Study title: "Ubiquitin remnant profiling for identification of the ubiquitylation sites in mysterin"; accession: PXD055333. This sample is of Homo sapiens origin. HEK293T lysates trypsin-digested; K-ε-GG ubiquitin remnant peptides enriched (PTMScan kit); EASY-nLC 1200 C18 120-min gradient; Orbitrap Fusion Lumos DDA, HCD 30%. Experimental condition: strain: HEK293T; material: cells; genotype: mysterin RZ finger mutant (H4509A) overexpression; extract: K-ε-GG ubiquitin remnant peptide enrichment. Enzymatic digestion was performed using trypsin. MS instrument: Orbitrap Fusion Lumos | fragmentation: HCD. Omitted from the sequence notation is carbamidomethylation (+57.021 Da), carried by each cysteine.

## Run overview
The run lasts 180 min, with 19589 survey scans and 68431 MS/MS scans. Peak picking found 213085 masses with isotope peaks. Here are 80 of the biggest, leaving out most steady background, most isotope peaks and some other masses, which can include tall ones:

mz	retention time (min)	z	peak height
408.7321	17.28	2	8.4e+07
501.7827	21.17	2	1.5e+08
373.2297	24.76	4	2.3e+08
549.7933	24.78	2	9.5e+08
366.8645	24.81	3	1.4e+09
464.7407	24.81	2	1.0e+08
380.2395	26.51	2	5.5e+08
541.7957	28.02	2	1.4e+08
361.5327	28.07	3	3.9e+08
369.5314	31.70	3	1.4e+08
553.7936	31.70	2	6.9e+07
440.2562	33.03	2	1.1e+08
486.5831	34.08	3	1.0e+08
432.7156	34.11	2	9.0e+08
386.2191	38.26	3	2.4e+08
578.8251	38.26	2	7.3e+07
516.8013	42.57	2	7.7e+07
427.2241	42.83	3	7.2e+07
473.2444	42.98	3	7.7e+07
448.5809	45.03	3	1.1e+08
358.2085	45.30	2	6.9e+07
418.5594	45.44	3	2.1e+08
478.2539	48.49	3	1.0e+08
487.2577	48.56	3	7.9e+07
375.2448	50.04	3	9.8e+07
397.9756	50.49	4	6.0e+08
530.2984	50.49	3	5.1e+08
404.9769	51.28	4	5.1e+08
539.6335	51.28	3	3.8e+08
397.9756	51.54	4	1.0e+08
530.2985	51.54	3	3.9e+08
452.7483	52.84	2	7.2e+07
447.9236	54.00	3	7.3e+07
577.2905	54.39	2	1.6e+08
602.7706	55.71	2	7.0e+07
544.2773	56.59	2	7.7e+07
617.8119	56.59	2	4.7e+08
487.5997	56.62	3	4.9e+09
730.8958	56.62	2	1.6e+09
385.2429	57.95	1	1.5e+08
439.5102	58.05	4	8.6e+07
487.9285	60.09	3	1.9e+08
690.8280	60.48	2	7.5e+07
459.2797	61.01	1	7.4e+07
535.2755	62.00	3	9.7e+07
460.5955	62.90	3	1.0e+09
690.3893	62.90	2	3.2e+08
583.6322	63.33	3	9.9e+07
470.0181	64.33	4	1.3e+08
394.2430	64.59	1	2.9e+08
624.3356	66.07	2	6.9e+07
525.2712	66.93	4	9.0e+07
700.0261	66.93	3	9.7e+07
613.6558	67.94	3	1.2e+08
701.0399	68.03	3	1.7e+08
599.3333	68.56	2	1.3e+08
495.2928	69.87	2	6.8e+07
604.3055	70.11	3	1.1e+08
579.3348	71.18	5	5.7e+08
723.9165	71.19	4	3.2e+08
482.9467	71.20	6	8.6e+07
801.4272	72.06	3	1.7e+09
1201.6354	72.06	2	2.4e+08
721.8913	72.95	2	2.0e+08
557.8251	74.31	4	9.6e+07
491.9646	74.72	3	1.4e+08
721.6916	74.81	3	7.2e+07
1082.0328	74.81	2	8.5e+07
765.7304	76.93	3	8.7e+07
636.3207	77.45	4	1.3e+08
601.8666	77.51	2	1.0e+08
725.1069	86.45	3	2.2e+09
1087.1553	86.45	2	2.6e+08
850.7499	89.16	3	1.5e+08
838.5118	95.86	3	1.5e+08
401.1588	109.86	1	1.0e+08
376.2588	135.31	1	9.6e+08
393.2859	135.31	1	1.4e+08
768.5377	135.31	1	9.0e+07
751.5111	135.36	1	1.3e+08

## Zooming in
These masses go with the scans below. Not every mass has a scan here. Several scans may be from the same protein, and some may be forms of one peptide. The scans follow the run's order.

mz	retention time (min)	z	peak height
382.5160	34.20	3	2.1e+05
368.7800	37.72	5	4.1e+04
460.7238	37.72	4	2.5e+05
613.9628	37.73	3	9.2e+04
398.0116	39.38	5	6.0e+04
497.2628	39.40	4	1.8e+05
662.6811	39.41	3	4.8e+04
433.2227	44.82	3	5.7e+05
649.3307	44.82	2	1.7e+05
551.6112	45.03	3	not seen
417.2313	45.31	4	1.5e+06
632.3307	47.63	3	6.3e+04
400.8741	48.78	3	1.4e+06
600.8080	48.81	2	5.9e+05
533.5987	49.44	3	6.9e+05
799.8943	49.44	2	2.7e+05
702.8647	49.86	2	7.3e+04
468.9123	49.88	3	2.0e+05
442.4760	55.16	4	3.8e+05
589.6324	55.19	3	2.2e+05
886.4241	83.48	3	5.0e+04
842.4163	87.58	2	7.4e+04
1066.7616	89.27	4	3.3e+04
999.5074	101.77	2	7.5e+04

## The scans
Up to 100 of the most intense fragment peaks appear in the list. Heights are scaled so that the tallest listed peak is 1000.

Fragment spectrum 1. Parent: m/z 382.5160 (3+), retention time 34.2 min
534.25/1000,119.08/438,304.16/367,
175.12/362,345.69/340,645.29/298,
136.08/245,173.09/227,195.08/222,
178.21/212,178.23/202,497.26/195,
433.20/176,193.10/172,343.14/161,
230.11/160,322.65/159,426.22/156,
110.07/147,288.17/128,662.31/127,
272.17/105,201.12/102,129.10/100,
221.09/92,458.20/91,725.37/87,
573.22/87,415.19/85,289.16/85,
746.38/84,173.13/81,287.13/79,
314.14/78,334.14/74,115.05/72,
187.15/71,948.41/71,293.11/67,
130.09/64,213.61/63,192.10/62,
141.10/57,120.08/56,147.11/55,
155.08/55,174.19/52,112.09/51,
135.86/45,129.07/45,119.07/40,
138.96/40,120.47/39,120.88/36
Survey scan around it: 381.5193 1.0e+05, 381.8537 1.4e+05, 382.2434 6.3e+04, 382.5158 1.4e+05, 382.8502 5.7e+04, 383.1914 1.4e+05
Explained peaks: y1 +R at 175.12 | y3 +GG at 289.16 | y4 +H at 426.22 | y4^2 at 213.61 | y5 +A at 497.26 | y7 +EV at 725.37 | a2 at 173.09 | a3 at 230.11 | immonium H at 110.07 | immonium R-17 at 112.09 | immonium Y at 136.08
Peptide matches: {"AEGYEVAHGGR": 0.98}

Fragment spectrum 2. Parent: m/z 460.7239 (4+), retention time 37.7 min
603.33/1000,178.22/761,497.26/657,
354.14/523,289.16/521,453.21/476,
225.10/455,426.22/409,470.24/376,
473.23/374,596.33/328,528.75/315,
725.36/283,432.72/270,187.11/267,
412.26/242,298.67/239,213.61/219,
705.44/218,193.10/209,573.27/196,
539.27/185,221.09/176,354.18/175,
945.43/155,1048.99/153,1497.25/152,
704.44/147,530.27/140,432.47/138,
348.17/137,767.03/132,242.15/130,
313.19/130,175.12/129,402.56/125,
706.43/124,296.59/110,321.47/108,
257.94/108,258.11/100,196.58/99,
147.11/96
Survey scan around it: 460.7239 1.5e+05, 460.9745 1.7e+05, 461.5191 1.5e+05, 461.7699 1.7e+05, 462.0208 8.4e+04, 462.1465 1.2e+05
Compared with scan 1, this peptide measures about 694.34 Da heavier. Shared peaks include that scan's y1, y3, y4, y4^2, y5 and y7.
Explained peaks: y1 +R at 175.12 | y3 +GG at 289.16 | y4 +H at 426.22 | y4^2 at 213.61 | y5 +A at 497.26 | y6 +V at 596.33 | y6^2 at 298.67 | y7 +E at 725.36 | y9^2 +GY at 473.23 | y11^2 +AE at 573.27 | y14^3 +EVK[+114.0429] at 539.27 | b2 +SH at 225.10 | b3 +E at 354.14 | b4 +V at 453.21 | b5^2 +K[+114.0429] at 348.17 | y7-18^2 at 354.18 | y10-18^2 at 528.75 | GY-28 internal at 193.10 | GY internal at 221.09
Peptide matches: {"SHEVK[+114.0429]AEGYEVAHGGR": 0.99}

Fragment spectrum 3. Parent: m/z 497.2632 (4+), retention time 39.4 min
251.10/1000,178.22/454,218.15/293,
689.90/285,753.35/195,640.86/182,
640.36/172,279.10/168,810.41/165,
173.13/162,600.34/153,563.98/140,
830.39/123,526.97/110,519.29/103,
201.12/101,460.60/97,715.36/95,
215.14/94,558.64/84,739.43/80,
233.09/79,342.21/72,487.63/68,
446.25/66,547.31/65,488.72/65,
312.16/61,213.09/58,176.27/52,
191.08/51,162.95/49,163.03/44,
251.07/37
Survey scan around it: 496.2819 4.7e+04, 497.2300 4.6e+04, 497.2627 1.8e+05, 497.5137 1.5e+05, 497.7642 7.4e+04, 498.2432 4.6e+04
Explained peaks: y2 +AK at 218.15 | y7 at 810.41 | y9^2 +VK at 519.29 | y10^2 +K[+114.0429] at 640.36 | y11^2 +V at 689.90 | y12^2 +V at 739.43 | y13^3 +T at 526.97 | b2 +DY at 279.10 | y2-17 at 201.12 | a2 at 251.10 | VK[+114.0429] internal at 342.21 | y10^2 13C at 640.86
Peptide matches: {"DYETVVK[+114.0429]VKPHDKDAK": 0.90, "DYETVVKVK[+114.0429]PHDKDAK": 0.05}
The doubt is over which residue is modified.

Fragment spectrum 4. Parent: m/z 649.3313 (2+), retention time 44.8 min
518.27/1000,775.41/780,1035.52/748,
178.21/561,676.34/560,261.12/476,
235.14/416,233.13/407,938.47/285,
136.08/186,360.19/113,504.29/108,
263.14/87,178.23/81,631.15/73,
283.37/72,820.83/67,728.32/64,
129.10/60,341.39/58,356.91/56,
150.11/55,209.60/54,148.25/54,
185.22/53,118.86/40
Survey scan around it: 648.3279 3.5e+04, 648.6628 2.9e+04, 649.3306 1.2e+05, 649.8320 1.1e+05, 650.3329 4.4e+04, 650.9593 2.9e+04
Explained peaks: y3 +SK[+114.0429]R at 504.29 | y5 +GD at 676.34 | y6 +V at 775.41 | y7 +Y at 938.47 | y8 +P at 1035.52 | y8^2 at 518.27 | b2 +YV at 263.14 | b3 +P at 360.19 | a2 at 235.14 | PY-28 internal at 233.13 | PY internal at 261.12 | immonium Y at 136.08
Peptide matches: {"YVPYVGDSK[+114.0429]R": 0.99}

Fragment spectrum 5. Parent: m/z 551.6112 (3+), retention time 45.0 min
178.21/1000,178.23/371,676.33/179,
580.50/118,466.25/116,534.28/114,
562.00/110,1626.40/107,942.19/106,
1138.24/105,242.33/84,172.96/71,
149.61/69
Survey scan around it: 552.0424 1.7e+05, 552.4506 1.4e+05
Explained peaks: y6 at 676.33 | y9^2 +GVV at 466.25
Peptide matches: {"HPNMK[+114.0429]GVVSGEVER": 0.60, "none of these": 0.40}

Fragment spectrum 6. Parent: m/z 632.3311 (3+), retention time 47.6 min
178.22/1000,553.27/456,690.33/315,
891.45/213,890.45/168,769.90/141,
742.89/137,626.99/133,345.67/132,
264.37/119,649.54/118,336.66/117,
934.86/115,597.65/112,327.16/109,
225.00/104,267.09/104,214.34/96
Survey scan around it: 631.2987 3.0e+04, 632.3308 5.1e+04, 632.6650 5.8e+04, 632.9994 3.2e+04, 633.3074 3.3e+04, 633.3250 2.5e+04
Explained peaks: y5 at 553.27 | y6 +H at 690.33 | y6^2 at 345.67 | y8 +SI at 890.45 | y13^2 at 769.90 | y6-18^2 at 336.66
Peptide matches: {"KDIK[+114.0429]GSYVSIHSSGFR": 0.75, "K[+114.0429]DIKGSYVSIHSSGFR": 0.15}
The doubt is over which residue is modified.

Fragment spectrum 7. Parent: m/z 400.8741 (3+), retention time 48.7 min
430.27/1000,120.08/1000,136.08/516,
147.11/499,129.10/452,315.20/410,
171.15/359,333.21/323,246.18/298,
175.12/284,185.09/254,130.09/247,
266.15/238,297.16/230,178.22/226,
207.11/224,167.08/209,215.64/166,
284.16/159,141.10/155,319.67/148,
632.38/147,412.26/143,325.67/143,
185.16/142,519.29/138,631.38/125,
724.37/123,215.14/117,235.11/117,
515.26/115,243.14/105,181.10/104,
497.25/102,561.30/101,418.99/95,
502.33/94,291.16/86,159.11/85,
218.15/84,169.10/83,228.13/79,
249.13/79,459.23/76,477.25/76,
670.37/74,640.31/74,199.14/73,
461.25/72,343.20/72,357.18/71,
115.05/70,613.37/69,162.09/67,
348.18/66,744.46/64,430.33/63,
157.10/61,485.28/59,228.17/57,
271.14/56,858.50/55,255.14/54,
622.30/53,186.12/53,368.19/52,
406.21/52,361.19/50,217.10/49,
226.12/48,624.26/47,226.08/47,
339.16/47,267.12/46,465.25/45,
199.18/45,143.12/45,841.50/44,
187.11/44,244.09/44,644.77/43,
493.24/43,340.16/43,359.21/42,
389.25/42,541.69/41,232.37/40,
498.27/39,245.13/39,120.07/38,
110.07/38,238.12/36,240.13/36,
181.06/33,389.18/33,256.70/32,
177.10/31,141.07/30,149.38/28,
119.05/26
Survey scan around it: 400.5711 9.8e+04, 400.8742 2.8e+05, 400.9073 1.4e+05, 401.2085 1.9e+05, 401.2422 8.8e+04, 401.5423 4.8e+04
Explained peaks: y1 +K at 147.11 | y2 +V at 246.18 | y3 +S at 333.21 | y4 +P at 430.27 | y4^2 at 215.64 | y5 +M at 561.30 | y6 +Y at 724.37 | b2 +FS at 235.11 | b3 +K[+114.0429] at 477.25 | b4 +Y at 640.31 | y1-18 at 129.10 | y1-17 at 130.09 | y2-18 at 228.17 | y3-18 at 315.20 | y4-18 at 412.26 | b2-18 at 217.10 | b3-18 at 459.23 | b4-18 at 622.30 | a2 at 207.11 | PS-28 internal at 157.10 | SV-28 internal at 159.11 | PS-18 internal at 167.08 | SV-18 internal at 169.10 | PS internal at 185.09 | SV internal at 187.11 | PSV-18 internal at 266.15 | PSV internal at 284.16 | K[+114.0429]Y internal at 406.21 | SK[+114.0429]Y internal at 493.24 | immonium F at 120.08 | immonium Y at 136.08
Peptide matches: {"FSK[+114.0429]YMPSVK": 0.99}

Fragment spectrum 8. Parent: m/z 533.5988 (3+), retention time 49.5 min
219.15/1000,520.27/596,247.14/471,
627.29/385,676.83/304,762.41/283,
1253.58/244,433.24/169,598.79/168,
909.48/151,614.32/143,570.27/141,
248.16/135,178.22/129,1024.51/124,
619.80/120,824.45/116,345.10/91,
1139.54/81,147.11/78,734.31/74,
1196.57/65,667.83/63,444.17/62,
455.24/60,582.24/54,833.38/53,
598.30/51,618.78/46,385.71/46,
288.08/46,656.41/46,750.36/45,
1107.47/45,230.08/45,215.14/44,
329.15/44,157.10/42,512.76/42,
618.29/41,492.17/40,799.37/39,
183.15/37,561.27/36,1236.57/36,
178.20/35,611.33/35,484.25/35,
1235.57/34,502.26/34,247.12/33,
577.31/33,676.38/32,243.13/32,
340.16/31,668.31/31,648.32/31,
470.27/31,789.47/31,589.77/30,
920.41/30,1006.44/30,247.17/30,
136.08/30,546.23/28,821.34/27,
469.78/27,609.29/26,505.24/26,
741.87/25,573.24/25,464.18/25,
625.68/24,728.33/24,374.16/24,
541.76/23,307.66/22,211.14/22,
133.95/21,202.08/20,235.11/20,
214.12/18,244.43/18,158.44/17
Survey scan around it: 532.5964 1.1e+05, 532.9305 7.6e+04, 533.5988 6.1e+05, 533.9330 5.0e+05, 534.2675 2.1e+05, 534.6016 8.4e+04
Explained peaks: y1 +K at 147.11 | y2 +T at 248.16 | y4 +GQ at 433.24 | y5 +S at 520.27 | y6 +K[+114.0429] at 762.41 | y7 +F at 909.48 | y7^2 at 455.24 | y8 +D at 1024.51 | y8^2 at 512.76 | y9 +D at 1139.54 | y9^2 at 570.27 | y10 +G at 1196.57 | y10^2 at 598.79 | y11 +G at 1253.58 | y11^2 at 627.29 | y12^2 +V at 676.83 | y13^2 +F at 750.36 | b2 +VF at 247.14 | y5-18 at 502.26 | y9-18^2 at 561.27 | y10-18^2 at 589.77 | y11-18 at 1235.57 | y11-17 at 1236.57 | y11-18^2 at 618.29 | y11-17^2 at 618.78 | y12-18^2 at 667.83 | y12-17^2 at 668.31 | a2 at 219.15 | VG internal at 157.10 | VGG internal at 214.12 | GGD internal at 230.08 | GDD internal at 288.08 | VGGD internal at 329.15 | GGDD internal at 345.10
Peptide matches: {"VFVGGDDFK[+114.0429]SGQTK": 0.99}

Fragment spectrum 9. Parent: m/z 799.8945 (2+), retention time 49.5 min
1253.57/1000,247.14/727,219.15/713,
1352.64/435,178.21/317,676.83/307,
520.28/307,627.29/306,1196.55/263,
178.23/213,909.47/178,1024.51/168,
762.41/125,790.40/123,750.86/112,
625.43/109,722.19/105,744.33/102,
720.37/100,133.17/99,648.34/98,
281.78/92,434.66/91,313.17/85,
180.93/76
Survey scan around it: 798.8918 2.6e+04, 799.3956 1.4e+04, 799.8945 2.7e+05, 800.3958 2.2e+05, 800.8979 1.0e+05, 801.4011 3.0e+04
The same neutral mass as scan 8, at another charge and at about the same time. The peaks in common include scan 8's y5, y6, y7, y8, y10, y11, y11^2 and y12^2.
Explained peaks: y5 at 520.28 | y6 +K[+114.0429] at 762.41 | y7 +F at 909.47 | y8 +D at 1024.51 | y10 +GD at 1196.55 | y11 +G at 1253.57 | y11^2 at 627.29 | y12 +V at 1352.64 | y12^2 at 676.83 | b2 +VF at 247.14 | a2 at 219.15
Peptide matches: {"VFVGGDDFK[+114.0429]SGQTK": 0.95}

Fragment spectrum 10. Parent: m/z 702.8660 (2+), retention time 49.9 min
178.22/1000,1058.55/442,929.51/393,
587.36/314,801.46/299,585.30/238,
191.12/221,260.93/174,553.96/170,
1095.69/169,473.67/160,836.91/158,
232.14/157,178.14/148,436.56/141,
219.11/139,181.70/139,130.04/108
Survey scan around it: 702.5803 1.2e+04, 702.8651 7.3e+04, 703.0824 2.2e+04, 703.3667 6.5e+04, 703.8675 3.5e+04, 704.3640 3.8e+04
Explained peaks: y2 +GR at 232.14 | y4 +K[+114.0429]L at 587.36 | y6 +VD at 801.46 | y7 +Q at 929.51 | y8 +E at 1058.55 | b2 +AF at 219.11 | y9-17^2 at 585.30 | a2 at 191.12
Peptide matches: {"AFQEQVDK[+114.0429]LGR": 0.99}

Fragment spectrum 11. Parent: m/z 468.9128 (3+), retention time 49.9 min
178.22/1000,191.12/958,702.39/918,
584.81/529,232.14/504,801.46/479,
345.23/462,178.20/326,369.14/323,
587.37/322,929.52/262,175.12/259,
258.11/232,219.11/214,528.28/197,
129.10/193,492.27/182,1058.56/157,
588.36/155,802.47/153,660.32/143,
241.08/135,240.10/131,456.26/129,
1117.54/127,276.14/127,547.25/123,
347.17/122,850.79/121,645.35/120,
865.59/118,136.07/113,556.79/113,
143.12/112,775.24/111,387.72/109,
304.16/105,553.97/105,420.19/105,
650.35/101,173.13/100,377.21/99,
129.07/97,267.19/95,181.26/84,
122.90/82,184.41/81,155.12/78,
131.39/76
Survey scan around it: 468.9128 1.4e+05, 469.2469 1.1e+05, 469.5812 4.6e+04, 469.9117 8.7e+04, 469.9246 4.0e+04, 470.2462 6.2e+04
Same neutral mass as scan 10, in a different charge state and at about the same time. The peaks in common include scan 10's b2, y2, y4, y6, y7 and y8.
Explained peaks: y1 +R at 175.12 | y2 +G at 232.14 | y3 +L at 345.23 | y4 +K[+114.0429] at 587.37 | y5 +D at 702.39 | y6 +V at 801.46 | y7 +Q at 929.52 | y8 +E at 1058.56 | b2 +AF at 219.11 | b3 +Q at 347.17 | y7-18^2 at 456.26 | y9-18^2 at 584.81 | a2 at 191.12 | QE-18 internal at 240.10 | QE internal at 258.11 | FQ internal at 276.14 | DK[+114.0429]LG internal at 528.28
Peptide matches: {"AFQEQVDK[+114.0429]LGR": 0.99}

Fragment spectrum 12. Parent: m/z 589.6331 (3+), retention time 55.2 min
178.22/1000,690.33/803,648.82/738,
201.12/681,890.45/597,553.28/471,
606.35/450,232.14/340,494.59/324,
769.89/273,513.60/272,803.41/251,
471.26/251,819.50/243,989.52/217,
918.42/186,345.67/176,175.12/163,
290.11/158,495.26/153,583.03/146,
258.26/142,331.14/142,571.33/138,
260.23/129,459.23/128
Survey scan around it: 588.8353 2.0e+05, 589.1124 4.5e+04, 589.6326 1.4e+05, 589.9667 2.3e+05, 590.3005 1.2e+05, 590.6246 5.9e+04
Explained peaks: y1 +R at 175.12 | y5 at 553.28 | y6 +H at 690.33 | y6^2 at 345.67 | y7 +I at 803.41 | y8 +S at 890.45 | y9 +V at 989.52 | y9^2 at 495.26 | y12^2 +GSY at 648.82 | y13^2 +K[+114.0429] at 769.89 | y13^3 at 513.60 | b3 +DIK[+114.0429] at 471.26 | a2 at 201.12
Peptide matches: {"DIK[+114.0429]GSYVSIHSSGFR": 0.99}

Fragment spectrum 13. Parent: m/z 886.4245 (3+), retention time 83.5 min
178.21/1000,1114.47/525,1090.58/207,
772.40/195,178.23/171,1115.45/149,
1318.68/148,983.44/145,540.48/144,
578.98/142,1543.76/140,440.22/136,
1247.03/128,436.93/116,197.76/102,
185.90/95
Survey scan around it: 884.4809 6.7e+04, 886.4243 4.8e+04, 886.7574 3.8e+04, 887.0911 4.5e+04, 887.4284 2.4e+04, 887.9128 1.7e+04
Explained peaks: y9 at 1090.58 | y11 +DL at 1318.68 | y13^2 +PQ at 772.40 | b8 at 983.44 | b9 +M at 1114.47
Peptide matches: {"[+42.0106]-MERPQPDSMPQDLSEALK[+114.0429]EATK": 0.55, "none of these": 0.45}

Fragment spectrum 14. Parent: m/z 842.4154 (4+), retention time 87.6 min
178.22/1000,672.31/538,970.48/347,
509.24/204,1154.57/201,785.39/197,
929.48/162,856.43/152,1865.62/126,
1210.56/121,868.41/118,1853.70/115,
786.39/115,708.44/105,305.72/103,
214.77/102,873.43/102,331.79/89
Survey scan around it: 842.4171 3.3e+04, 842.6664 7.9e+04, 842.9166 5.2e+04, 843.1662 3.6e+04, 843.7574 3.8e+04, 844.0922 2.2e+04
Explained peaks: y4 at 509.24 | y5 +Y at 672.31 | y6 +I at 785.39 | y7 +A at 856.43 | y8 +N at 970.48 | y10 +PS at 1154.57
Peptide matches: {"AK[+114.0429]DYENAIKFYSQAIELNPSNAIYYGNR": 0.30, "AKDYENAIK[+114.0429]FYSQAIELNPSNAIYYGNR": 0.25, "none of these": 0.45}
The doubt is over which residue is modified.

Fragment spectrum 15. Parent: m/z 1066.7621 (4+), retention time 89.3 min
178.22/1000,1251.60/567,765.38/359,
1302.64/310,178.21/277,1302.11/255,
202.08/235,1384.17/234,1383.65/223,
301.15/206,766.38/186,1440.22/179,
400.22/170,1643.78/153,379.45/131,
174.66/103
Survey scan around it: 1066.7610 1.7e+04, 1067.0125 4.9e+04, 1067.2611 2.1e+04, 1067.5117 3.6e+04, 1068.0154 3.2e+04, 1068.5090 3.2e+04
Explained peaks: y7 at 765.38 | y21^2 at 1251.60 | y22^2 +T at 1302.11 | y23^2 +Y at 1383.65 | b2 +SN at 202.08 | b3 +V at 301.15 | b4 +V at 400.22 | b15-18 at 1643.78
Peptide matches: {"SNVVDDMVQSNPVLYTPGEEPDHCVVIK[+114.0429]YVPYVGDSK": 0.60, "none of these": 0.40}

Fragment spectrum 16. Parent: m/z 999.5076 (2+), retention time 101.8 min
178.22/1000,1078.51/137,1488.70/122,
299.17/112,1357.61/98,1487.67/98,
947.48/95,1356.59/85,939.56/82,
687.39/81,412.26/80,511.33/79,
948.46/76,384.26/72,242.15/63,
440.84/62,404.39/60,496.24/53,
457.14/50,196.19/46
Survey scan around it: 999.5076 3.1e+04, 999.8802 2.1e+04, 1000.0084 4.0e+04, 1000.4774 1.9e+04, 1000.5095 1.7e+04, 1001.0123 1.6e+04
Explained peaks: y11 at 1487.67 | b3 +GAI at 242.15 | b4 +G at 299.17 | b5 +L at 412.26 | b6 +V at 511.33
Peptide matches: {"GAIGLVPK[+114.0429]AYIMEMYDI": 0.90}

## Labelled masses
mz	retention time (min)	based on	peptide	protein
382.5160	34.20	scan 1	AEGYEVAHGGR	PPP5C
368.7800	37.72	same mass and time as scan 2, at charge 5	SHEVK[+114.0429]AEGYEVAHGGR	PPP5C
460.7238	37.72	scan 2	SHEVK[+114.0429]AEGYEVAHGGR	PPP5C
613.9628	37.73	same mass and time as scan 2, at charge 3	SHEVK[+114.0429]AEGYEVAHGGR	PPP5C
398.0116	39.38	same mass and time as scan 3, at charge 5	DYETVVK[+114.0429]VKPHDKDAK (site uncertain)	PPP5C
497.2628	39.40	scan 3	DYETVVK[+114.0429]VKPHDKDAK (site uncertain)	PPP5C
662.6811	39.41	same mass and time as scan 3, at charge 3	DYETVVK[+114.0429]VKPHDKDAK (site uncertain)	PPP5C
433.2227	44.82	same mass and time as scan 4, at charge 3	YVPYVGDSK[+114.0429]R	ISYNA1
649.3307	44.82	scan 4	YVPYVGDSK[+114.0429]R	ISYNA1
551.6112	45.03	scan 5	HPNMK[+114.0429]GVVSGEVER (uncertain)	CEBPZ, if the peptide is right
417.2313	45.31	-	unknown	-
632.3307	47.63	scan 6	KDIK[+114.0429]GSYVSIHSSGFR (site uncertain)	DDX39A
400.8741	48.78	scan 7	FSK[+114.0429]YMPSVK	DDX39A
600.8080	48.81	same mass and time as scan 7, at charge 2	FSK[+114.0429]YMPSVK	DDX39A
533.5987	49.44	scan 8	VFVGGDDFK[+114.0429]SGQTK	ISYNA1
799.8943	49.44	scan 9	VFVGGDDFK[+114.0429]SGQTK	ISYNA1
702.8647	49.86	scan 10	AFQEQVDK[+114.0429]LGR	NR2F6
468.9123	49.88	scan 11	AFQEQVDK[+114.0429]LGR	NR2F6
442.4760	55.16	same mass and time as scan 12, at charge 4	DIK[+114.0429]GSYVSIHSSGFR	DDX39A
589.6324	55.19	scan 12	DIK[+114.0429]GSYVSIHSSGFR	DDX39A
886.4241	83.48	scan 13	[+42.0106]-MERPQPDSMPQDLSEALK[+114.0429]EATK (uncertain)	HMOX1, if the peptide is right
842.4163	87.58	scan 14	AK[+114.0429]DYENAIKFYSQAIELNPSNAIYYGNR (only a guess)	PPP5C, if the peptide is right
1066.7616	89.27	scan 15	SNVVDDMVQSNPVLYTPGEEPDHCVVIK[+114.0429]YVPYVGDSK (uncertain)	ISYNA1, if the peptide is right
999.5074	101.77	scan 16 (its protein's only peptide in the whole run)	GAIGLVPK[+114.0429]AYIMEMYDI	SKAP2 (rests on one peptide)

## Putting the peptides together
- Scans 1, 2 and 3: 3 peptides of Serine/threonine-protein phosphatase 5 (PPP5C, P53041). These scans cover residues 118-133 and 426-441 of its 499 residues. Scan 14 may belong here too.
- Scans 4, 8 and 9: 2 peptides of Inositol-3-phosphate synthase 1 (ISYNA1, Q9NPH2). These scans cover residues 297-310 and 385-394 of its 558 residues. Scan 15 may belong here too.
- Scans 6, 7 and 12: 3 peptides of ATP-dependent RNA helicase DDX39A (DDX39A, O00148). These scans cover residues 32-47 and 135-143 of its 427 residues.